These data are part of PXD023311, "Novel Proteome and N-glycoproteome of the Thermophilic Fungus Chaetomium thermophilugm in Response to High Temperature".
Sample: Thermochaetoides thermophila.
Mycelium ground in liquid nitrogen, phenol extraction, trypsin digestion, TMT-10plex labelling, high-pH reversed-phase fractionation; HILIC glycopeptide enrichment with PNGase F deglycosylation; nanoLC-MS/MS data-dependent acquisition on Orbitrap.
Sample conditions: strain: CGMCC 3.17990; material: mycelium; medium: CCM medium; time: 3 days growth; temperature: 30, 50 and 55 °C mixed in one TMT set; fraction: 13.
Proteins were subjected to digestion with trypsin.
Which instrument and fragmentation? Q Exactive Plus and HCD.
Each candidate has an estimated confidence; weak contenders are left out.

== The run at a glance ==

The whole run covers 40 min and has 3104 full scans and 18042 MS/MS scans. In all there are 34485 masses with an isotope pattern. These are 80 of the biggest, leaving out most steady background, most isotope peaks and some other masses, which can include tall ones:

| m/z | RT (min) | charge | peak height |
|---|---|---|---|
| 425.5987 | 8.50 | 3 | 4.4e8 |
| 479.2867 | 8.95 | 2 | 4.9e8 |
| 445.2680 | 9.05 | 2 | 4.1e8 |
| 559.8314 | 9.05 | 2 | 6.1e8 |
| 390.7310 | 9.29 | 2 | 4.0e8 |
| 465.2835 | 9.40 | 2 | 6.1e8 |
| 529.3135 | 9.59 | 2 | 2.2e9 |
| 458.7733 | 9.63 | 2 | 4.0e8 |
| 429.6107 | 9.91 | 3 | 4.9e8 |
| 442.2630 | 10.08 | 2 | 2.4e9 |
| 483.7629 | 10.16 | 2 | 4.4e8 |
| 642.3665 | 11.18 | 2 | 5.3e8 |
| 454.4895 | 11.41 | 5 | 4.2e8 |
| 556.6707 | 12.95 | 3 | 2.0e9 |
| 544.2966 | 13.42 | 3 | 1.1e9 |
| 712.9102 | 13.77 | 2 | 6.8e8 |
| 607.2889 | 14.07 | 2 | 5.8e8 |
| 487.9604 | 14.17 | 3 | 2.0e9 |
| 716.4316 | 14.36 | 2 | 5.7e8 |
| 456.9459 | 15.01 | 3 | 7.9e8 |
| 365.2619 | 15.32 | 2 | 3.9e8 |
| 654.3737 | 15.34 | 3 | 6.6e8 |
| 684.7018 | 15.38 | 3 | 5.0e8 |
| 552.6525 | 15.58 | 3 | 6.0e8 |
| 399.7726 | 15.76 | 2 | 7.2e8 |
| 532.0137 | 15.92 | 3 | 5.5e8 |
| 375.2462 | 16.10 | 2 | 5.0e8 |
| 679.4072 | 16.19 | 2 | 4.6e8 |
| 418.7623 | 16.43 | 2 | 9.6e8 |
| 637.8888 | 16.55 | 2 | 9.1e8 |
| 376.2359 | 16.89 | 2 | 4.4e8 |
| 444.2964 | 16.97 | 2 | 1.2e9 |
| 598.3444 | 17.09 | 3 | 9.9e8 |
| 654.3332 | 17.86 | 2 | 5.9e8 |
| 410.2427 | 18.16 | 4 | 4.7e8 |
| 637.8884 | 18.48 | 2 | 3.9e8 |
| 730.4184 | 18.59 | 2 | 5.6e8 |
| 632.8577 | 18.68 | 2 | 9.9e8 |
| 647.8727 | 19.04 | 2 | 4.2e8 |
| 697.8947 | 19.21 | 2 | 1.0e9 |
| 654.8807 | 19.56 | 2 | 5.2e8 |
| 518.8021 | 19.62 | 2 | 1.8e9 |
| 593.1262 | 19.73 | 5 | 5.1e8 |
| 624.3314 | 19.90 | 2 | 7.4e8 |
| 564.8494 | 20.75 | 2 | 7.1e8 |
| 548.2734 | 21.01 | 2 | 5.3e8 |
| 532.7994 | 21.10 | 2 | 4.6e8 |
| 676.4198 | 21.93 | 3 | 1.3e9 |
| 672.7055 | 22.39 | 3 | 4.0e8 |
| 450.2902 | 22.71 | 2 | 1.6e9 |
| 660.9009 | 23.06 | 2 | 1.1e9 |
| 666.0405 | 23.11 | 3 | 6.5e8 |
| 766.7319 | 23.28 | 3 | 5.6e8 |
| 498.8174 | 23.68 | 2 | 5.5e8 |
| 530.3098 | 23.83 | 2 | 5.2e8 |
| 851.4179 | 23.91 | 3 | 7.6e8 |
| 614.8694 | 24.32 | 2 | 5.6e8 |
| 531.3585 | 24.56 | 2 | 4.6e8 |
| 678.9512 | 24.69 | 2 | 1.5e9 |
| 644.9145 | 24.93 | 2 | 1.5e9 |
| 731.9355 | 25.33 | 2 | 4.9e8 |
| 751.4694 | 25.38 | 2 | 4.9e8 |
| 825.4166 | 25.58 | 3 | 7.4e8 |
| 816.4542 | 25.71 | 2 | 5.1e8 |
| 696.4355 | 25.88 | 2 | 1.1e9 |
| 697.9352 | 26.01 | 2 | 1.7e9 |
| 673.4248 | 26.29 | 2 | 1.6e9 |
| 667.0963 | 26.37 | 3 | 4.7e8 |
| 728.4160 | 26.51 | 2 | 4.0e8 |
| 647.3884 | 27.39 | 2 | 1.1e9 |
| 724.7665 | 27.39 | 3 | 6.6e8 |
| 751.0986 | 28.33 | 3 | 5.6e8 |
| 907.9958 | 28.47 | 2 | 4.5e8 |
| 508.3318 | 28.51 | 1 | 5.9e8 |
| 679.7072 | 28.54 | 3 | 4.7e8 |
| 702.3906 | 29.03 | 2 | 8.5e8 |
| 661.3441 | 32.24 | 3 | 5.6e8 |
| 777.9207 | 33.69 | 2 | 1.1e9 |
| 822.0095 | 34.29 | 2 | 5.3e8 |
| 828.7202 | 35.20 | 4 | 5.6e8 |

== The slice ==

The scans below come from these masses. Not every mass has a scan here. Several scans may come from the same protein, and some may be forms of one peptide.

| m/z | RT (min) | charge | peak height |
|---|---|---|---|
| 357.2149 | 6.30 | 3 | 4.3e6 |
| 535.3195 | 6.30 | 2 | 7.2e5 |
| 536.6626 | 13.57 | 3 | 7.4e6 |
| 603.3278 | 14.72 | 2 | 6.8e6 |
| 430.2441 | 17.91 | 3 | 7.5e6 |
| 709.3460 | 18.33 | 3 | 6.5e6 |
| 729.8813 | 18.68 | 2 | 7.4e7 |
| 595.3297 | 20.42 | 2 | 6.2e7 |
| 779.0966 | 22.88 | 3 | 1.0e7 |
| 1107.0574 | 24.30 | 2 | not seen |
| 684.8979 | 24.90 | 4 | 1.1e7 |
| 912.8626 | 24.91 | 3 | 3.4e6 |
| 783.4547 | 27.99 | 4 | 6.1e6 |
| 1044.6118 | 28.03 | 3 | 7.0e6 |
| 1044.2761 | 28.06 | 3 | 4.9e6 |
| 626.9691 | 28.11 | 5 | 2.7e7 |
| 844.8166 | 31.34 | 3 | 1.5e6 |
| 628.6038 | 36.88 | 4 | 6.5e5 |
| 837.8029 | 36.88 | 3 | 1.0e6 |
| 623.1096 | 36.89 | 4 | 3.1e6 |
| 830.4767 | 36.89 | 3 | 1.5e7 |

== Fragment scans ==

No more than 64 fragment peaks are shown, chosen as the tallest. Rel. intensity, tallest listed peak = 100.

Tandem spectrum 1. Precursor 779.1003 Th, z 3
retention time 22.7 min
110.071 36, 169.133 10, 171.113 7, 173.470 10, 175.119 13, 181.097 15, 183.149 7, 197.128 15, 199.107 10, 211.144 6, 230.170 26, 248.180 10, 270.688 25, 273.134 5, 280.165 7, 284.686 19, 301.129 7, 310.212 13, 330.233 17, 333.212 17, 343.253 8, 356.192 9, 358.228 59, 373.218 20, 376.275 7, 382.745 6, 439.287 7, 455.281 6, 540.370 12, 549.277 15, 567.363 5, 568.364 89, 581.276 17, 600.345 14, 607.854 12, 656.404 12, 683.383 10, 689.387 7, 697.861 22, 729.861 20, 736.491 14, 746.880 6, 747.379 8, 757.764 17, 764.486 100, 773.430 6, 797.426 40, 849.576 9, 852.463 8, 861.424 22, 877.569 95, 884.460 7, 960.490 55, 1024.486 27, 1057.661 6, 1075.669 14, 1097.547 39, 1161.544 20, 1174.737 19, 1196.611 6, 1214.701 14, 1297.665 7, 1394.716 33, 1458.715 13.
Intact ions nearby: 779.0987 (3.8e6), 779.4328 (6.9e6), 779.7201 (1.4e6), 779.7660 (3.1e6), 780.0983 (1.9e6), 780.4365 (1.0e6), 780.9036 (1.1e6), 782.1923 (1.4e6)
Labelled peaks:
| m/z | ion |
|---|---|
| 175.119 | y1 +R |
| 373.218 | y3 +PT |
| 600.345 | y6 +GGI |
| 747.379 | y7 +M[Oxidation] |
| 861.424 | y8 +N |
| 1024.486 | y9 +Y |
| 1161.544 | y10 +H |
| 581.276 | y10^2+ |
| 1458.715 | y13 +PTV |
| 729.861 | y13^2+ |
| 884.460 | y16^2+ +PVL |
| 358.228 | b1 +[TMT6plex]-Q |
| 455.281 | b2 +P |
| 568.364 | b3 +I |
| 764.486 | b5 +PV |
| 877.569 | b6 +L |
| 1075.669 | b8 +PT |
| 1174.737 | b9 +V |
| 656.404 | b10^2+ +H |
| 356.192 | y3-NH3 |
| 683.383 | y7-CH4SO |
| 797.426 | y8-CH4SO |
| 960.490 | y9-CH4SO |
| 1097.547 | y10-CH4SO |
| 549.277 | y10-CH4SO^2+ |
| 1196.611 | y11-CH4SO |
| 1297.665 | y12-CH4SO |
| 1394.716 | y13-CH4SO |
| 697.861 | y13-CH4SO^2+ |
| 852.463 | y16-CH4SO^2+ |
| 1057.661 | b8-H2O |
| 330.233 | a1 |
| 540.370 | a3 |
| 736.491 | a5 |
| 849.576 | a6 |
| 757.764 | precursor-CH4SO^3+ |
| 169.133 | PV-CO internal |
| 171.113 | GI internal |
| 181.097 | PT-H2O internal |
| 183.149 | PI-CO internal |
| 197.128 | PV internal |
| 199.107 | PT internal |
| 211.144 | PI internal |
| 273.134 | HY-CO internal |
| 301.129 | HY internal |
| 310.212 | IPV internal |
| 110.071 | imm. H |
| 230.170 | cleaved tag |
Interpretation: [TMT6plex]-QPIPVLPTVHYNM[Oxidation]GGIPTR
Estimated probability: 0.99

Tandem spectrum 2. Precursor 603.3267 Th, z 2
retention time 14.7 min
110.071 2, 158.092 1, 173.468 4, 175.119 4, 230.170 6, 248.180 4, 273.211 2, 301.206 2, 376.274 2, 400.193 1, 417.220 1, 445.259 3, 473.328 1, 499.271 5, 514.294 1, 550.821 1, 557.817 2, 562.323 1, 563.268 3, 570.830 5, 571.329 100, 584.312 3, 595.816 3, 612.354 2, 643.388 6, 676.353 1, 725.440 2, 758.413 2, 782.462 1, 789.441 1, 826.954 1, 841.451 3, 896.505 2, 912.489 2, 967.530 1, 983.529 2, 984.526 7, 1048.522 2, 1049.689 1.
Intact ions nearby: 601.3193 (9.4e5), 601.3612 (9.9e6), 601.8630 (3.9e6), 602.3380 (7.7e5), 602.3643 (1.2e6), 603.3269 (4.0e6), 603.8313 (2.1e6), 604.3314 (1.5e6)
Labelled peaks:
| m/z | ion |
|---|---|
| 175.119 | y1 +R |
| 417.220 | y5 |
| 643.388 | y7 +LI |
| 758.413 | y8 +D |
| 301.206 | b1 +[TMT6plex]-A |
| 563.268 | b3 +M[Oxidation]D |
| 676.353 | b4 +L |
| 789.441 | b5 +I |
| 158.092 | y1-NH3 |
| 400.193 | y5-NH3 |
| 841.451 | y9-CH4SO |
| 499.271 | b3-CH4SO |
| 612.354 | b4-CH4SO |
| 725.440 | b5-CH4SO |
| 782.462 | b6-CH4SO |
| 896.505 | b8-CH4SO |
| 273.211 | a1 |
| 571.329 | precursor-CH4SO^2+ |
| 230.170 | cleaved tag |
Interpretation: [TMT6plex]-AM[Oxidation]DLIGGGAR
Estimated probability: 0.90

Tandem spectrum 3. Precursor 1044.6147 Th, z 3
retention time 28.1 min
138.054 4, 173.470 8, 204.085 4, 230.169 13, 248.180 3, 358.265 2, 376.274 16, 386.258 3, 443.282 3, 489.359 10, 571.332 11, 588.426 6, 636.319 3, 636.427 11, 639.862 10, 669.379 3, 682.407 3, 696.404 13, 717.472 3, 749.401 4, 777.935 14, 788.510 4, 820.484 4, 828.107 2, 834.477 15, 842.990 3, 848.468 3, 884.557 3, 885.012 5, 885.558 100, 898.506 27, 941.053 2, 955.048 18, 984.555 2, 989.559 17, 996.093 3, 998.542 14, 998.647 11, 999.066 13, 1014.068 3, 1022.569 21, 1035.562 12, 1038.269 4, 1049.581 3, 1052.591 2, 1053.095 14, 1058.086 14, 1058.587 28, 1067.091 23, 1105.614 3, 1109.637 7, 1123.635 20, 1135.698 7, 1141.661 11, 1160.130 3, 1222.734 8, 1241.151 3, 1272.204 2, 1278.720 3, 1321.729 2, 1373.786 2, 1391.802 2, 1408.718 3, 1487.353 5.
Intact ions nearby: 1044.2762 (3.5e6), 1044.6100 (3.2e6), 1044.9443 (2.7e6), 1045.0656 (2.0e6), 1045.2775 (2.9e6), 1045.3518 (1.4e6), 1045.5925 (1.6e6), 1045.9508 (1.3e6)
Labelled peaks:
| m/z | ion |
|---|---|
| 376.274 | y1 +K[TMT6plex] |
| 489.359 | y2 +L |
| 588.426 | y3 +V |
| 717.472 | y4 +E |
| 788.510 | y5 +A |
| 885.558 | y6 +P |
| 998.647 | y7 +L |
| 1135.698 | y8 +H |
| 1222.734 | y9 +S |
| 1053.095 | y16^2+ |
| 386.258 | b2 +[TMT6plex]-GV |
| 443.282 | b3 +G |
| 669.379 | b5 +PE |
| 1141.661 | b7 +K[TMT6plex]D |
| 571.332 | b7^2+ |
| 1278.720 | b8 +H |
| 639.862 | b8^2+ |
| 1391.802 | b9 +I |
| 696.404 | b9^2+ |
| 777.935 | b10^2+ +Y |
| 834.477 | b11^2+ +L |
| 898.506 | b12^2+ +Q |
| 955.048 | b13^2+ +L |
| 1067.091 | b15^2+ +SH |
| 1123.635 | b16^2+ +L |
| 1272.204 | b19^2+ +PAE |
| 1321.729 | b20^2+ +V |
| 1373.786 | b9-H2O |
| 989.559 | b14-H2O^2+ |
| 1058.086 | b15-H2O^2+ |
| 1058.587 | b15-NH3^2+ |
| 358.265 | a2 |
| 1038.269 | precursor-H2O^3+ |
| 230.169 | cleaved tag |
Interpretation: [TMT6plex]-GVGPEK[TMT6plex]DHIYLQLSHLPAEVLK[TMT6plex] at M+1
Estimated probability: 0.99

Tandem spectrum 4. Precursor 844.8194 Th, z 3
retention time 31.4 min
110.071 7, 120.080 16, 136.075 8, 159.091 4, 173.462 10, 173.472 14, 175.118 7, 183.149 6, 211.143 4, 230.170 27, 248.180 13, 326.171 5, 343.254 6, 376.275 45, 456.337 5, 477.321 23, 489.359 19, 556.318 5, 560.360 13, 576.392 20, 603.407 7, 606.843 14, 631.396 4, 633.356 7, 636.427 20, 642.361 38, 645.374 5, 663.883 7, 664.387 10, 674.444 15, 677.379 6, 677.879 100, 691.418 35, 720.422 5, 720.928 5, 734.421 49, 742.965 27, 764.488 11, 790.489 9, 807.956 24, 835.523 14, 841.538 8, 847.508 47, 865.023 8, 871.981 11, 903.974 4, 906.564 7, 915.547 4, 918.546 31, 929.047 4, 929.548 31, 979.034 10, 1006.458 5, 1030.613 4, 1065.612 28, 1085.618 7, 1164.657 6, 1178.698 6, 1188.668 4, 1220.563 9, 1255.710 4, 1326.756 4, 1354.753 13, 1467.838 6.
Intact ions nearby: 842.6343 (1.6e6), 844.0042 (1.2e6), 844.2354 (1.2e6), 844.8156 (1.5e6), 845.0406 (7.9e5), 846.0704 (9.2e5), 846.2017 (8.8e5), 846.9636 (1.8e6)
Labelled peaks:
| m/z | ion |
|---|---|
| 376.275 | y1 +K[TMT6plex] |
| 477.321 | y2 +T |
| 576.392 | y3 +V |
| 691.418 | y4 +D |
| 790.489 | y5 +V |
| 847.508 | y6 +G |
| 918.546 | y7 +A |
| 1065.612 | y8 +F |
| 1178.698 | y9 +I |
| 556.318 | b8^2+ |
| 606.843 | b9^2+ +T |
| 642.361 | b10^2+ +A |
| 1354.753 | b11 +A |
| 677.879 | b11^2+ |
| 1467.838 | b12 +I |
| 734.421 | b12^2+ |
| 807.956 | b13^2+ +F |
| 871.981 | b15^2+ +AG |
| 979.034 | b17^2+ +VD |
| 633.356 | b10-H2O^2+ |
| 1326.756 | a11 |
| 183.149 | LP-CO internal |
| 211.143 | LP internal |
| 120.080 | imm. F |
| 230.170 | cleaved tag |
Interpretation: [TMT6plex]-ERLPGISETAAIFAGVDVTK[TMT6plex]
Estimated probability: 0.99

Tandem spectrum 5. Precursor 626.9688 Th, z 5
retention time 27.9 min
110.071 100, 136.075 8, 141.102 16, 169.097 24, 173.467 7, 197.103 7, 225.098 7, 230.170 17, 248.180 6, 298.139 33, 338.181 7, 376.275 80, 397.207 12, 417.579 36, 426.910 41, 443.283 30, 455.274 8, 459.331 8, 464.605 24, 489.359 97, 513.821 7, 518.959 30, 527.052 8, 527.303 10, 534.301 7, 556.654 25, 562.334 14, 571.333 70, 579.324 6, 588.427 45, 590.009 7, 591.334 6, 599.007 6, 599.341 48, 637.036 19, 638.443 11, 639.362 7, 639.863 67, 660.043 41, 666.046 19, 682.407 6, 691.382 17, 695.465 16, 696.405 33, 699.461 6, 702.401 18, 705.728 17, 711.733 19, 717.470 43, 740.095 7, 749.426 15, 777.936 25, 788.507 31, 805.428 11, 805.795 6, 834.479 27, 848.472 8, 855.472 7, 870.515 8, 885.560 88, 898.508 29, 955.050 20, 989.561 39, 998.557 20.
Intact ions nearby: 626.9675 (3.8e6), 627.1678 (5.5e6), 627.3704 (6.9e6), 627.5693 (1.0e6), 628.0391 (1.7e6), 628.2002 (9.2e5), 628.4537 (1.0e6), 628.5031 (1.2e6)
Labelled peaks:
| m/z | ion |
|---|---|
| 376.275 | y1 +K[TMT6plex] |
| 489.359 | y2 +L |
| 588.427 | y3 +V |
| 717.470 | y4 +E |
| 788.507 | y5 +A |
| 885.560 | y6 +P |
| 870.515 | y13^2+ |
| 702.401 | y16^3+ +DHI |
| 443.283 | b3 +[TMT6plex]-GVG |
| 513.821 | b6^2+ +PEK[TMT6plex] |
| 571.333 | b7^2+ +D |
| 639.863 | b8^2+ +H |
| 426.910 | b8^3+ |
| 696.405 | b9^2+ +I |
| 464.605 | b9^3+ |
| 777.936 | b10^2+ +Y |
| 518.959 | b10^3+ |
| 834.479 | b11^2+ +L |
| 556.654 | b11^3+ |
| 898.508 | b12^2+ +Q |
| 599.341 | b12^3+ |
| 955.050 | b13^2+ +L |
| 637.036 | b13^3+ |
| 998.557 | b14^2+ +S |
| 666.046 | b14^3+ |
| 711.733 | b15^3+ +H |
| 749.426 | b16^3+ +L |
| 848.472 | b19^3+ +PAE |
| 699.461 | y4-H2O |
| 562.334 | b7-H2O^2+ |
| 989.561 | b14-H2O^2+ |
| 141.102 | PA-CO internal |
| 169.097 | PA internal |
| 197.103 | SH-CO internal |
| 225.098 | SH internal |
| 298.139 | PAE internal |
| 338.181 | LSH internal |
| 397.207 | PAEV internal |
| 110.071 | imm. H |
| 136.075 | imm. Y |
| 230.170 | cleaved tag |
Interpretation: [TMT6plex]-GVGPEK[TMT6plex]DHIYLQLSHLPAEVLK[TMT6plex]
Estimated probability: 0.99

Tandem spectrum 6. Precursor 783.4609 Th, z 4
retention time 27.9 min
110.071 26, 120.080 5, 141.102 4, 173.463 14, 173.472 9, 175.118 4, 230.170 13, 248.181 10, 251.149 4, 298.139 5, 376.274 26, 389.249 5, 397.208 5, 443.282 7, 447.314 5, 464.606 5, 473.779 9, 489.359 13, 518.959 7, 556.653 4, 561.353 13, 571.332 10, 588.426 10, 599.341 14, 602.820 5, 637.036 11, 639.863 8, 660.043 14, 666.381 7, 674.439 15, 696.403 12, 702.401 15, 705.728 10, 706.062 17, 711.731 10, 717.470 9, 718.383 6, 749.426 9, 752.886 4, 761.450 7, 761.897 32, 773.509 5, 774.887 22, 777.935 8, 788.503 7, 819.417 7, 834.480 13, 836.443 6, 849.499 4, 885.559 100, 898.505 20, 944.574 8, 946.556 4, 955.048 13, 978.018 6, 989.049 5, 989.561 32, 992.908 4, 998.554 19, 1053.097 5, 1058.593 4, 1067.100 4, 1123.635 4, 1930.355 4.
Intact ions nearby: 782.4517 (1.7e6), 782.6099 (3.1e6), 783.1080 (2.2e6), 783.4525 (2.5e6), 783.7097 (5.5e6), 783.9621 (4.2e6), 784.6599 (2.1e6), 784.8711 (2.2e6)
Same neutral mass as scan 5, in a different charge state and at about the same time. The peaks in common include scan 5's b16^3+, y1, y2, y3, y4, y5, y6 and y16^3+.
Labelled peaks:
| m/z | ion |
|---|---|
| 376.274 | y1 +K[TMT6plex] |
| 489.359 | y2 +L |
| 588.426 | y3 +V |
| 717.470 | y4 +E |
| 788.503 | y5 +A |
| 885.559 | y6 +P |
| 1053.097 | y16^2+ |
| 702.401 | y16^3+ |
| 443.282 | b3 +[TMT6plex]-GVG |
| 571.332 | b7^2+ |
| 639.863 | b8^2+ +H |
| 696.403 | b9^2+ +I |
| 464.606 | b9^3+ |
| 777.935 | b10^2+ +Y |
| 518.959 | b10^3+ |
| 834.480 | b11^2+ +L |
| 556.653 | b11^3+ |
| 898.505 | b12^2+ +Q |
| 599.341 | b12^3+ |
| 955.048 | b13^2+ +L |
| 637.036 | b13^3+ |
| 1067.100 | b15^2+ +SH |
| 711.731 | b15^3+ |
| 1123.635 | b16^2+ +L |
| 749.426 | b16^3+ |
| 989.561 | b14-H2O^2+ |
| 251.149 | HI internal |
| 298.139 | PAE internal |
| 397.208 | PAEV internal |
| 836.443 | PEK[TMT6plex]DH internal |
| 110.071 | imm. H |
| 230.170 | cleaved tag |
Interpretation: [TMT6plex]-GVGPEK[TMT6plex]DHIYLQLSHLPAEVLK[TMT6plex]
Estimated probability: 0.99

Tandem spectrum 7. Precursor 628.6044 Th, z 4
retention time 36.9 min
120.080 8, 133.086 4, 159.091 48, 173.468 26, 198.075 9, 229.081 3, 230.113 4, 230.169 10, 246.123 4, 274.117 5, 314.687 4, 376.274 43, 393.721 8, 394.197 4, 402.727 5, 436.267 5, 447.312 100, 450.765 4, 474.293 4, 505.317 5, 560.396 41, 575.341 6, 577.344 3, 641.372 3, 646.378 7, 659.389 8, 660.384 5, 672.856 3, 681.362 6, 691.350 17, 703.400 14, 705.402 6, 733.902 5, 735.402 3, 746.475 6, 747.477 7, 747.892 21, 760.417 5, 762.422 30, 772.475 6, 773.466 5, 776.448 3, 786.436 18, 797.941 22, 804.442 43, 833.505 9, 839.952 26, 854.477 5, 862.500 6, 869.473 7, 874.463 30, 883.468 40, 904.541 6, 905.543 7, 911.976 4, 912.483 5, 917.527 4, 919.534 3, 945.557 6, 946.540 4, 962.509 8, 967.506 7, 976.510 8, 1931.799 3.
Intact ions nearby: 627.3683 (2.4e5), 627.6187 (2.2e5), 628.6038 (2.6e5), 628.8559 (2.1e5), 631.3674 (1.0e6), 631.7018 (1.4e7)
Labelled peaks:
| m/z | ion |
|---|---|
| 376.274 | y1 +K[TMT6plex] |
| 447.312 | y2 +A |
| 560.396 | y3 +L |
| 746.475 | y4 +W |
| 833.505 | y5 +S |
| 904.541 | y6 +A |
| 641.372 | y9^2+ +E[Cation:Na]LL |
| 705.402 | y10^2+ +Q |
| 762.422 | y12^2+ +GG |
| 797.941 | y13^2+ +A |
| 854.477 | y14^2+ +L |
| 474.293 | b2 +[TMT6plex]-ML |
| 575.341 | b3 +T |
| 646.378 | b4 +A |
| 703.400 | b5 +G |
| 804.442 | b6 +T |
| 917.527 | b7 +L |
| 786.436 | b6-H2O |
| 776.448 | a6 |
| 230.113 | TAG internal |
| 246.123 | SW-CO internal |
| 274.117 | SW internal |
| 159.091 | imm. W |
| 230.169 | cleaved tag |
Interpretation: [TMT6plex]-MLTAGTLAGGQELLASWLAK[TMT6plex] with a sodium ion in place of a proton (+21.982 Da) (unlocalised)
Estimated probability: 0.90

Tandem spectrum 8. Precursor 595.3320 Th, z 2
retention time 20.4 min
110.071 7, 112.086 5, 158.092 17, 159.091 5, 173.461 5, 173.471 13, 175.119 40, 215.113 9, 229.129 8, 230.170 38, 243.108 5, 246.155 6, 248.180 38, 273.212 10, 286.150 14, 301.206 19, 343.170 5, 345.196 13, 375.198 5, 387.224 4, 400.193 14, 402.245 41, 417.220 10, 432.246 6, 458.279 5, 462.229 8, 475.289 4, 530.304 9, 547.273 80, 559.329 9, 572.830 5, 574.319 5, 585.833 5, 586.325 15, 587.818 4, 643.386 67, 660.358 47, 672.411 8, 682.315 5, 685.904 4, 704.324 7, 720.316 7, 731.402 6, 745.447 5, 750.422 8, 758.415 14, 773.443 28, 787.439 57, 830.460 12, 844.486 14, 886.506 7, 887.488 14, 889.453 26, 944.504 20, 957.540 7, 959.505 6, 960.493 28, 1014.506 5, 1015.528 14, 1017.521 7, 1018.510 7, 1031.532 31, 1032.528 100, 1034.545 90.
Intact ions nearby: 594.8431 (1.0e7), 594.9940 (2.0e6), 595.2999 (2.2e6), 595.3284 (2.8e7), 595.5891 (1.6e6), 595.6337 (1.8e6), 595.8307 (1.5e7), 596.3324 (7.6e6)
Relative to scan 2, the neutral mass is about 15.99 Da lighter. Shared peaks include that scan's b1, y1, y5, y7 and y8. Moved by the same mass: that scan's b3 to 547.273, b4 to 660.358, b5 to 773.443.
Labelled peaks:
| m/z | ion |
|---|---|
| 175.119 | y1 +R |
| 246.155 | y2 +A |
| 417.220 | y5 +GGG |
| 530.304 | y6 +I |
| 643.386 | y7 +L |
| 758.415 | y8 +D |
| 889.453 | y9 +M |
| 301.206 | b1 +[TMT6plex]-A |
| 432.246 | b2 +M |
| 547.273 | b3 +D |
| 660.358 | b4 +L |
| 773.443 | b5 +I |
| 830.460 | b6 +G |
| 887.488 | b7 +G |
| 944.504 | b8 +G |
| 158.092 | y1-NH3 |
| 229.129 | y2-NH3 |
| 286.150 | y3-NH3 |
| 343.170 | y4-NH3 |
| 400.193 | y5-NH3 |
| 273.212 | a1 |
| 745.447 | a5 |
| 586.325 | precursor-H2O^2+ |
| 243.108 | GGGA internal |
| 112.086 | imm. R-NH3 |
| 230.170 | cleaved tag |
Interpretation: [TMT6plex]-AMDLIGGGAR
Estimated probability: 0.99

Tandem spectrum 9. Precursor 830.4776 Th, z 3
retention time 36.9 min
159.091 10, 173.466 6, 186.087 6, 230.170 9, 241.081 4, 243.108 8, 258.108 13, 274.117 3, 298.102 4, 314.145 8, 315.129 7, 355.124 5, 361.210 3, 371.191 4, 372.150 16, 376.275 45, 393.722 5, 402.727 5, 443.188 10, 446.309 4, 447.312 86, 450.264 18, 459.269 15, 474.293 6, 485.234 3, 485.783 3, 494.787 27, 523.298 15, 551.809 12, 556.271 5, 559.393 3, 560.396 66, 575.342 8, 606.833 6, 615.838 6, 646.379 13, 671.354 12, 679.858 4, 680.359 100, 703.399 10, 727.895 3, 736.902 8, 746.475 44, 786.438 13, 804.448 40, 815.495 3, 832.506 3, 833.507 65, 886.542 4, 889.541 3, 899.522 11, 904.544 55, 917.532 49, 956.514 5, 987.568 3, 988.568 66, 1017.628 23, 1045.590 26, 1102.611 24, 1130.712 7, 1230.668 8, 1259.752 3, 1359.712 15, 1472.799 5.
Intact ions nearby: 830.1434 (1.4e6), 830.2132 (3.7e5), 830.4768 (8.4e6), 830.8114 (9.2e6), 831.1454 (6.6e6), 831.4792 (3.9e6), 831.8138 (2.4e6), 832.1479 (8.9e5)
Relative to scan 7, the neutral mass is about 21.98 Da lighter. Recurring here: scan 7's b6, b7, y1, y2, y3, y4, y5 and y6.
Labelled peaks:
| m/z | ion |
|---|---|
| 376.275 | y1 +K[TMT6plex] |
| 447.312 | y2 +A |
| 560.396 | y3 +L |
| 746.475 | y4 +W |
| 833.507 | y5 +S |
| 904.544 | y6 +A |
| 1017.628 | y7 +L |
| 1130.712 | y8 +L |
| 1259.752 | y9 +E |
| 361.210 | b1 +[TMT6plex]-M |
| 474.293 | b2 +L |
| 575.342 | b3 +T |
| 646.379 | b4 +A |
| 703.399 | b5 +G |
| 804.448 | b6 +T |
| 917.532 | b7 +L |
| 988.568 | b8 +A |
| 1045.590 | b9 +G |
| 1102.611 | b10 +G |
| 1230.668 | b11 +Q |
| 1359.712 | b12 +E |
| 1472.799 | b13 +L |
| 815.495 | y5-H2O |
| 886.542 | y6-H2O |
| 786.438 | b6-H2O |
| 899.522 | b7-H2O |
| 889.541 | a7 |
| 186.087 | GQ internal |
| 243.108 | GGQ internal |
| 258.108 | QE internal |
| 274.117 | SW internal |
| 314.145 | AGGQ internal |
| 315.129 | GQE internal |
| 371.191 | QEL internal |
| 372.150 | GGQE internal |
| 159.091 | imm. W |
| 230.170 | cleaved tag |
Interpretation: [TMT6plex]-MLTAGTLAGGQELLASWLAK[TMT6plex]
Estimated probability: 0.99

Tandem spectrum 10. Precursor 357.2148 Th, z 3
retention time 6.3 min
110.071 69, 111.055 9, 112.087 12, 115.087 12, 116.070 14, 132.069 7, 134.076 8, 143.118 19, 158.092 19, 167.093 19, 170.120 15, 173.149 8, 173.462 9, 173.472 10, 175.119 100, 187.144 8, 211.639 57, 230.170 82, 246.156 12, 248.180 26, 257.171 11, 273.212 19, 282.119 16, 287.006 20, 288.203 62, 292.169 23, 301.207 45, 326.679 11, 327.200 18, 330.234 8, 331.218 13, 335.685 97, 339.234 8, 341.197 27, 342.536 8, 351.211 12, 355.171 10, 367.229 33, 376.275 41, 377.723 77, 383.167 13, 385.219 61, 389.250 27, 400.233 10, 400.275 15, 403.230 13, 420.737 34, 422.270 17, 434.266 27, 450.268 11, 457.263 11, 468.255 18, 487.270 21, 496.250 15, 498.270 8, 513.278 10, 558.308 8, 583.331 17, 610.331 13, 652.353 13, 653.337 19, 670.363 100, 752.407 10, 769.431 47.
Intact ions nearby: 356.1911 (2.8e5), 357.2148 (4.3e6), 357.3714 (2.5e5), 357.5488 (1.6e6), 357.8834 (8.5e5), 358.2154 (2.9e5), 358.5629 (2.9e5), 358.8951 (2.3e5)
Labelled peaks:
| m/z | ion |
|---|---|
| 175.119 | y1 +R |
| 288.203 | y2 +I |
| 389.250 | y3 +T |
| 583.331 | y4 +H[Carbamidomethyl] |
| 292.169 | y4^2+ |
| 670.363 | y5 +S |
| 335.685 | y5^2+ |
| 769.431 | y6 +V |
| 385.219 | y6^2+ |
| 301.207 | b1 +[TMT6plex]-A |
| 400.275 | b2 +V |
| 341.197 | b4^2+ +SH[Carbamidomethyl] |
| 158.092 | y1-NH3 |
| 652.353 | y5-H2O |
| 653.337 | y5-NH3 |
| 326.679 | y5-H2O^2+ |
| 752.407 | y6-NH3 |
| 273.212 | a1 |
| 351.211 | precursor-H2O^3+ |
| 282.119 | SH[Carbamidomethyl] internal |
| 383.167 | SH[Carbamidomethyl]T internal |
| 496.250 | SH[Carbamidomethyl]TI internal |
| 110.071 | imm. H |
| 112.087 | imm. R-NH3 |
| 230.170 | cleaved tag |
Interpretation: [TMT6plex]-AVSH[Carbamidomethyl]TIR
Estimated probability: 0.90

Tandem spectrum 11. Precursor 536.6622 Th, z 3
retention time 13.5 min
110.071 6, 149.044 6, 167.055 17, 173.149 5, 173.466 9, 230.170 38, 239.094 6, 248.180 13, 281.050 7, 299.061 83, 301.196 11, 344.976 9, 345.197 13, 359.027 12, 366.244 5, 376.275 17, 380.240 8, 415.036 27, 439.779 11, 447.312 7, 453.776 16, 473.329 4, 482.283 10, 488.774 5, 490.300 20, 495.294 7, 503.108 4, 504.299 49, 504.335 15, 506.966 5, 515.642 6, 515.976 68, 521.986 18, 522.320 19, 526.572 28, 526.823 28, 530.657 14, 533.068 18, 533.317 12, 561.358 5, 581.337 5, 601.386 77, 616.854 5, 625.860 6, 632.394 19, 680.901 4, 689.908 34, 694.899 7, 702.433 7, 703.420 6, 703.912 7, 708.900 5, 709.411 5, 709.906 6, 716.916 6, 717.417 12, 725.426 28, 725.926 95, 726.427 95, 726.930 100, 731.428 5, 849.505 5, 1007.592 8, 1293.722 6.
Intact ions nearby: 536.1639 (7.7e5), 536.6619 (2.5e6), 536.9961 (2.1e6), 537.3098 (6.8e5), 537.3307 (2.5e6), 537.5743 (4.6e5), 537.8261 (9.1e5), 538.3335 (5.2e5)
Labelled peaks:
| m/z | ion |
|---|---|
| 376.275 | y1 +K[TMT6plex] |
| 447.312 | y2 +A |
| 504.335 | y3 +G |
| 601.386 | y4 +P |
| 301.196 | y4^2+ |
| 702.433 | y5 +T |
| 849.505 | y6 +F |
| 380.240 | b2^2+ +[TMT6plex]-D[Carbamidomethyl]K[TMT6plex] |
| 453.776 | b3^2+ +F |
| 1007.592 | b4 +T |
| 504.299 | b4^2+ |
| 581.337 | b6^2+ +PG |
| 616.854 | b7^2+ +A |
| 495.294 | b4-H2O^2+ |
| 530.657 | precursor-H2O^3+ |
| 230.170 | cleaved tag |
Interpretation: [TMT6plex]-D[Carbamidomethyl]K[TMT6plex]FTPGAK[TMT6plex]
Estimated probability: 0.65

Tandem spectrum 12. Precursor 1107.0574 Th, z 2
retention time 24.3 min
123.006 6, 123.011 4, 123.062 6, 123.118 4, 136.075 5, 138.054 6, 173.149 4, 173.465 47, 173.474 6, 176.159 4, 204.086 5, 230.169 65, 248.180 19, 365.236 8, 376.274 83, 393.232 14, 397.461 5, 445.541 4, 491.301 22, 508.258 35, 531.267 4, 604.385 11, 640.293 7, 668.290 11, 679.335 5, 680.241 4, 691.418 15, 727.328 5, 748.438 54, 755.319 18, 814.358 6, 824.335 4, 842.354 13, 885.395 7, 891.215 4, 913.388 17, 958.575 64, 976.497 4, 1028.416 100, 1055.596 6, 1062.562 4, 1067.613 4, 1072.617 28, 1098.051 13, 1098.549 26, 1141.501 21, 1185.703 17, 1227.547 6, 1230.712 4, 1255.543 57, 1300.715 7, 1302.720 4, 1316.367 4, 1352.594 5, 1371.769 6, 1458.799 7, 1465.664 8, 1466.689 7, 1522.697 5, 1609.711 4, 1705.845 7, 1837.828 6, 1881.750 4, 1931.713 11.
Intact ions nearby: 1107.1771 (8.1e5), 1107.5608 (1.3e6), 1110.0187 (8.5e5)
Labelled peaks:
| m/z | ion |
|---|---|
| 376.274 | y1 +K[TMT6plex] |
| 491.301 | y2 +D |
| 604.385 | y3 +I |
| 691.418 | y4 +S |
| 748.438 | y5 +G |
| 958.575 | y7 +PI |
| 1072.617 | y8 +N |
| 1185.703 | y9 +I |
| 1300.715 | y10 +D |
| 1371.769 | y11 +A |
| 1458.799 | y12 +S |
| 1705.845 | y14 +C[Carbamidomethyl]S |
| 393.232 | b1 +[TMT6plex]-Y |
| 508.258 | b2 +D |
| 668.290 | b3 +C[Carbamidomethyl] |
| 755.319 | b4 +S |
| 842.354 | b5 +S |
| 913.388 | b6 +A |
| 1028.416 | b7 +D |
| 1141.501 | b8 +I |
| 1255.543 | b9 +N |
| 1352.594 | b10 +P |
| 1465.664 | b11 +I |
| 1522.697 | b12 +G |
| 1837.828 | b15 +SID |
| 1055.596 | y8-NH3 |
| 824.335 | b5-H2O |
| 365.236 | a1 |
| 640.293 | a3 |
| 727.328 | a4 |
| 814.358 | a5 |
| 885.395 | a6 |
| 1227.547 | a9 |
| 1098.051 | precursor-H2O^2+ |
| 1098.549 | precursor-NH3^2+ |
| 136.075 | imm. Y |
| 230.169 | cleaved tag |
Interpretation: [TMT6plex]-YDC[Carbamidomethyl]SSADINPIGSIDK[TMT6plex]
Estimated probability: 0.99

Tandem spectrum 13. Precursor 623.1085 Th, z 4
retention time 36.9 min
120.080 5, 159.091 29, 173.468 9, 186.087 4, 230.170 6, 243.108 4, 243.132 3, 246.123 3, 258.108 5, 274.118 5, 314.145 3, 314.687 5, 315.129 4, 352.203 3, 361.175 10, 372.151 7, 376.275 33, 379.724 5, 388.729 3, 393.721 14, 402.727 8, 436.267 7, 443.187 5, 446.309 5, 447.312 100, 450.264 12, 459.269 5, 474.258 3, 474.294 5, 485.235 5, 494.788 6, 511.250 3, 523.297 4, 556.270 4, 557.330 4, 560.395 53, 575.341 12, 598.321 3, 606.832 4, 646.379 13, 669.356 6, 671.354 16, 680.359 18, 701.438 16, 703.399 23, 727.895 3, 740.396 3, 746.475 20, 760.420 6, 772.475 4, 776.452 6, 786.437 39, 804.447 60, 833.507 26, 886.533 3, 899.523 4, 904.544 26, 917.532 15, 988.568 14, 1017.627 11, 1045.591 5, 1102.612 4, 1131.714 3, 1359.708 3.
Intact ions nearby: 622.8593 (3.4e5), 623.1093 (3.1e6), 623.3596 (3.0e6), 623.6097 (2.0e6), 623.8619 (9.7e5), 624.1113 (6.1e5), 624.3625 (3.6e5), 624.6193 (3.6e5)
Same neutral mass as scan 9, in a different charge state and at about the same time. The peaks in common include scan 9's b12, y1, y2, y3, y4, y5, y6 and y7.
Labelled peaks:
| m/z | ion |
|---|---|
| 376.275 | y1 +K[TMT6plex] |
| 447.312 | y2 +A |
| 560.395 | y3 +L |
| 746.475 | y4 +W |
| 833.507 | y5 +S |
| 904.544 | y6 +A |
| 1017.627 | y7 +L |
| 474.294 | b2 +[TMT6plex]-ML |
| 575.341 | b3 +T |
| 646.379 | b4 +A |
| 703.399 | b5 +G |
| 804.447 | b6 +T |
| 917.532 | b7 +L |
| 988.568 | b8 +A |
| 1045.591 | b9 +G |
| 1102.612 | b10 +G |
| 1359.708 | b12 +QE |
| 886.533 | y6-H2O |
| 557.330 | b3-H2O |
| 786.437 | b6-H2O |
| 899.523 | b7-H2O |
| 776.452 | a6 |
| 186.087 | GQ internal |
| 243.108 | GGQ internal |
| 243.132 | EL internal |
| 246.123 | SW-CO internal |
| 258.108 | QE internal |
| 274.118 | SW internal |
| 314.145 | AGGQ internal |
| 315.129 | GQE internal |
| 372.151 | GGQE internal |
| 159.091 | imm. W |
| 230.170 | cleaved tag |
Interpretation: [TMT6plex]-MLTAGTLAGGQELLASWLAK[TMT6plex]
Estimated probability: 0.99

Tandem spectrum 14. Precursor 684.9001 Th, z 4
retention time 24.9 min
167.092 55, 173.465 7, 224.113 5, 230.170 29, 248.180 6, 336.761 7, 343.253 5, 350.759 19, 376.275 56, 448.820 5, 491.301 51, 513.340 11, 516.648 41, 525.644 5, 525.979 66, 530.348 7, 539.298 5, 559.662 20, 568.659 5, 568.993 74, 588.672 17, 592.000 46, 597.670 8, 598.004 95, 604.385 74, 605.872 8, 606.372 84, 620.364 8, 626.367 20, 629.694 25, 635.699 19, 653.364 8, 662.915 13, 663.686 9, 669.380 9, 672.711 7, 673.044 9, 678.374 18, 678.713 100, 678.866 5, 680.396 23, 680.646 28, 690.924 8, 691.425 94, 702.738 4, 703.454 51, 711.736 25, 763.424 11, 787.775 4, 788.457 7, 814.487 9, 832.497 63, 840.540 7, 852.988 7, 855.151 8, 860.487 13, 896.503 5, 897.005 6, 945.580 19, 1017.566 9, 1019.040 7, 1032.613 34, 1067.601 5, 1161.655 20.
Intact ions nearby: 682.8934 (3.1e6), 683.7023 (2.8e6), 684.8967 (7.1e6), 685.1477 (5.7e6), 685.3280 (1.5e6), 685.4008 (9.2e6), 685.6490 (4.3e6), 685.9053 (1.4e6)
Labelled peaks:
| m/z | ion |
|---|---|
| 376.275 | y1 +K[TMT6plex] |
| 491.301 | y2 +D |
| 604.385 | y3 +L |
| 703.454 | y4 +V |
| 832.497 | y5 +E |
| 945.580 | y6 +I |
| 1032.613 | y7 +S |
| 1161.655 | y8 +E |
| 678.374 | y9^2+ +H[Carbamidomethyl] |
| 763.424 | y11^2+ +IG |
| 1019.040 | y16^2+ |
| 343.253 | b1 +[TMT6plex]-L |
| 350.759 | b2^2+ +K[TMT6plex] |
| 448.820 | b4^2+ +PV |
| 513.340 | b5^2+ +E |
| 606.372 | b7^2+ +AD |
| 662.915 | b8^2+ +I |
| 691.425 | b9^2+ +G |
| 525.979 | b10^3+ +H[Carbamidomethyl] |
| 852.988 | b11^2+ +E |
| 568.993 | b11^3+ |
| 896.503 | b12^2+ +S |
| 598.004 | b12^3+ |
| 635.699 | b13^3+ +I |
| 1017.566 | b14^2+ +E |
| 678.713 | b14^3+ |
| 711.736 | b15^3+ +V |
| 787.775 | b17^3+ +LD |
| 814.487 | y5-H2O |
| 680.396 | precursor-H2O^4+ |
| 680.646 | precursor-NH3^4+ |
| 230.170 | cleaved tag |
| 897.005 | b12^2+ 13C |
Interpretation: [TMT6plex]-LK[TMT6plex]PVEADIGH[Carbamidomethyl]ESIEVLDK[TMT6plex]
Estimated probability: 0.90

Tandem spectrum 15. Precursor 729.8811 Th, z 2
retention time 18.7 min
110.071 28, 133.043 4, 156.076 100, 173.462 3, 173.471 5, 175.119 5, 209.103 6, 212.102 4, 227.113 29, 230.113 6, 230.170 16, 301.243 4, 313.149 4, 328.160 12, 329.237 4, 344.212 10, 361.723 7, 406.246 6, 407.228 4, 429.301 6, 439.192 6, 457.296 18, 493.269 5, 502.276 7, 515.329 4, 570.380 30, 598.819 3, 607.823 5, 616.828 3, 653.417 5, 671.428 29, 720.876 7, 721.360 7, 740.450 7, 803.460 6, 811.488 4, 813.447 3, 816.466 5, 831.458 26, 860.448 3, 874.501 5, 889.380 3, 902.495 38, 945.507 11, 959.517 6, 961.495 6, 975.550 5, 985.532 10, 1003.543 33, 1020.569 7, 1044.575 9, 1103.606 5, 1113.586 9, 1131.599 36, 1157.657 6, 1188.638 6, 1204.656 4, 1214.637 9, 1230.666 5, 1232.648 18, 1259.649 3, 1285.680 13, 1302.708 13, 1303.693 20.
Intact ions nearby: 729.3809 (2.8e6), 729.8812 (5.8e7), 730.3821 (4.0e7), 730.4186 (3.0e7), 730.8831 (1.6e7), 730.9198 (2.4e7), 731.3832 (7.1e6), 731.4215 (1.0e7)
Labelled peaks:
| m/z | ion |
|---|---|
| 156.076 | y1 +H |
| 227.113 | y2 +A |
| 328.160 | y3 +T |
| 889.380 | y8 |
| 344.212 | b1 +[TMT6plex]-N |
| 457.296 | b2 +L |
| 570.380 | b3 +L |
| 671.428 | b4 +T |
| 831.458 | b5 +C[Carbamidomethyl] |
| 902.495 | b6 +A |
| 1003.543 | b7 +T |
| 1131.599 | b8 +Q |
| 1232.648 | b9 +T |
| 1303.693 | b10 +A |
| 209.103 | y2-H2O |
| 439.192 | y4-NH3 |
| 653.417 | b4-H2O |
| 813.447 | b5-H2O |
| 985.532 | b7-H2O |
| 1113.586 | b8-H2O |
| 1214.637 | b9-H2O |
| 1285.680 | b10-H2O |
| 429.301 | a2 |
| 803.460 | a5 |
| 874.501 | a6 |
| 975.550 | a7 |
| 1103.606 | a8 |
| 1204.656 | a9 |
| 720.876 | precursor-H2O^2+ |
| 721.360 | precursor-NH3^2+ |
| 212.102 | TQ-H2O internal |
| 230.113 | TQ internal |
| 110.071 | imm. H |
| 133.043 | imm. C(cam) |
| 230.170 | cleaved tag |
Interpretation: [TMT6plex]-NLLTC[Carbamidomethyl]ATQTAH
Estimated probability: 0.99

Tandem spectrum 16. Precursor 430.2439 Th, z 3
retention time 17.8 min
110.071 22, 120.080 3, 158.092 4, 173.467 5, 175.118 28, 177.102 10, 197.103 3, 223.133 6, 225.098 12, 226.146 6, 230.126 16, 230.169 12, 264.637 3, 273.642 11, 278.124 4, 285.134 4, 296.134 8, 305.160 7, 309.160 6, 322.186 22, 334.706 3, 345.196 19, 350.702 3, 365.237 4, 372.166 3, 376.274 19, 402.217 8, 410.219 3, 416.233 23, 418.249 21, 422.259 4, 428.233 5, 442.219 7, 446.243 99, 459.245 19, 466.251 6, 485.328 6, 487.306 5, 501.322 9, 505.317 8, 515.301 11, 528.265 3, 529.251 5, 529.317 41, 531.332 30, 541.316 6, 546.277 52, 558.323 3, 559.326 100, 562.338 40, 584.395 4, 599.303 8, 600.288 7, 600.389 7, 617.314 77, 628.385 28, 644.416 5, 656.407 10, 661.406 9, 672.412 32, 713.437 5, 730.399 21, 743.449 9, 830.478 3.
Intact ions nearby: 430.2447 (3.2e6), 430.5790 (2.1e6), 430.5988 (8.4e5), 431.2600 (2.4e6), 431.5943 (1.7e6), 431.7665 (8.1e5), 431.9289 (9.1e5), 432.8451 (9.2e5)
Labelled peaks:
| m/z | ion |
|---|---|
| 175.118 | y1 +R |
| 322.186 | y2 +F |
| 459.245 | y3 +H |
| 230.126 | y3^2+ |
| 546.277 | y4 +S |
| 273.642 | y4^2+ |
| 617.314 | y5 +A |
| 309.160 | y5^2+ |
| 730.399 | y6 +L |
| 345.196 | b1 +[TMT6plex]-D |
| 446.243 | b2 +T |
| 559.326 | b3 +L |
| 672.412 | b4 +L |
| 743.449 | b5 +A |
| 830.478 | b6 +S |
| 158.092 | y1-NH3 |
| 305.160 | y2-NH3 |
| 442.219 | y3-NH3 |
| 528.265 | y4-H2O |
| 529.251 | y4-NH3 |
| 264.637 | y4-H2O^2+ |
| 599.303 | y5-H2O |
| 600.288 | y5-NH3 |
| 428.233 | b2-H2O |
| 541.316 | b3-H2O |
| 418.249 | a2 |
| 531.332 | a3 |
| 644.416 | a4 |
| 197.103 | SH-CO internal |
| 225.098 | SH internal |
| 278.124 | ASH-H2O internal |
| 285.134 | HF internal |
| 296.134 | ASH internal |
| 372.166 | SHF internal |
| 110.071 | imm. H |
| 120.080 | imm. F |
| 230.169 | cleaved tag |
Interpretation: [TMT6plex]-DTLLASHFR
Estimated probability: 0.99

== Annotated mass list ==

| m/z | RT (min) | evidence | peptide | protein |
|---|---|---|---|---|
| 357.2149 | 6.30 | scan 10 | [TMT6plex]-AVSH[Carbamidomethyl]TIR | Succinate dehydrogenase [ubiquinone] flavoprotein subunit, mitochondrial (G0SCP6) |
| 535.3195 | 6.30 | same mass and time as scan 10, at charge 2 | [TMT6plex]-AVSH[Carbamidomethyl]TIR | Succinate dehydrogenase [ubiquinone] flavoprotein subunit, mitochondrial (G0SCP6) |
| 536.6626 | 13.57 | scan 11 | [TMT6plex]-D[Carbamidomethyl]K[TMT6plex]FTPGAK[TMT6plex] (uncertain) | Succinate dehydrogenase [ubiquinone] flavoprotein subunit, mitochondrial (G0SCP6), if the peptide is right |
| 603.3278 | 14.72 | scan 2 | [TMT6plex]-AM[Oxidation]DLIGGGAR | Hedgehog receptor-like protein (G0SAS3) |
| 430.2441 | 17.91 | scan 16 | [TMT6plex]-DTLLASHFR | Hedgehog receptor-like protein (G0SAS3) |
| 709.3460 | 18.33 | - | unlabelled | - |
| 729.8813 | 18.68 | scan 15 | [TMT6plex]-NLLTC[Carbamidomethyl]ATQTAH | Succinate dehydrogenase [ubiquinone] flavoprotein subunit, mitochondrial (G0SCP6) |
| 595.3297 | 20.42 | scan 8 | [TMT6plex]-AMDLIGGGAR | Hedgehog receptor-like protein (G0SAS3) |
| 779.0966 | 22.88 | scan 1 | [TMT6plex]-QPIPVLPTVHYNM[Oxidation]GGIPTR | Succinate dehydrogenase [ubiquinone] flavoprotein subunit, mitochondrial (G0SCP6) |
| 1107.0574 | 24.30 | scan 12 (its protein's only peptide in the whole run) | [TMT6plex]-YDC[Carbamidomethyl]SSADINPIGSIDK[TMT6plex] | Glutamine-dependent NAD(+) synthetase (G0SGL2) (rests on one peptide) |
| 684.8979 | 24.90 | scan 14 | [TMT6plex]-LK[TMT6plex]PVEADIGH[Carbamidomethyl]ESIEVLDK[TMT6plex] | Succinate dehydrogenase [ubiquinone] flavoprotein subunit, mitochondrial (G0SCP6) |
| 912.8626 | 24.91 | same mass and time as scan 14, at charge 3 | [TMT6plex]-LK[TMT6plex]PVEADIGH[Carbamidomethyl]ESIEVLDK[TMT6plex] | Succinate dehydrogenase [ubiquinone] flavoprotein subunit, mitochondrial (G0SCP6) |
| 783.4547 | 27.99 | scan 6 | [TMT6plex]-GVGPEK[TMT6plex]DHIYLQLSHLPAEVLK[TMT6plex] | Succinate dehydrogenase [ubiquinone] flavoprotein subunit, mitochondrial (G0SCP6) |
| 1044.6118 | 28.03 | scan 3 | [TMT6plex]-GVGPEK[TMT6plex]DHIYLQLSHLPAEVLK[TMT6plex] at M+1 | Succinate dehydrogenase [ubiquinone] flavoprotein subunit, mitochondrial (G0SCP6) |
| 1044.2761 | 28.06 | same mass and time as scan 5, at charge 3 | [TMT6plex]-GVGPEK[TMT6plex]DHIYLQLSHLPAEVLK[TMT6plex] | Succinate dehydrogenase [ubiquinone] flavoprotein subunit, mitochondrial (G0SCP6) |
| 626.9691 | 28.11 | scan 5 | [TMT6plex]-GVGPEK[TMT6plex]DHIYLQLSHLPAEVLK[TMT6plex] | Succinate dehydrogenase [ubiquinone] flavoprotein subunit, mitochondrial (G0SCP6) |
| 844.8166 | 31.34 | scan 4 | [TMT6plex]-ERLPGISETAAIFAGVDVTK[TMT6plex] | Succinate dehydrogenase [ubiquinone] flavoprotein subunit, mitochondrial (G0SCP6) |
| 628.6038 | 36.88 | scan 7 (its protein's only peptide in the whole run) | [TMT6plex]-MLTAGTLAGGQELLASWLAK[TMT6plex] and a sodium ion in place of a proton (+21.982 Da), position not fixed by the fragments | Integral membrane protein (G0SFL8) (rests on one peptide) |
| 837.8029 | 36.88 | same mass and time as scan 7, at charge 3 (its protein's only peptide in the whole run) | [TMT6plex]-MLTAGTLAGGQELLASWLAK[TMT6plex] and a sodium ion in place of a proton (+21.982 Da), position not fixed by the fragments | Integral membrane protein (G0SFL8) (rests on one peptide) |
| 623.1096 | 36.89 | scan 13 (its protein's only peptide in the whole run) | [TMT6plex]-MLTAGTLAGGQELLASWLAK[TMT6plex] | Integral membrane protein (G0SFL8) (rests on one peptide) |
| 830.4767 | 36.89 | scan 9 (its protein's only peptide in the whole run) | [TMT6plex]-MLTAGTLAGGQELLASWLAK[TMT6plex] | Integral membrane protein (G0SFL8) (rests on one peptide) |

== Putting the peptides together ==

- Scans 1, 3, 4, 5, 6, 10, 14 and 15: 6 peptides of Succinate dehydrogenase [ubiquinone] flavoprotein subunit, mitochondrial (CTHT_0057970, G0SCP6, Chaetomium thermophilum). These scans cover residues 357-417, 468-474, 483-500 and 572-582 of its 649 residues. Scan 11 may belong here too.
- Scans 2, 8 and 16: 2 peptides of Hedgehog receptor-like protein (CTHT_0043300, G0SAS3, Chaetomium thermophilum). These scans cover residues 184-193 and 1027-1035 of its 1313 residues.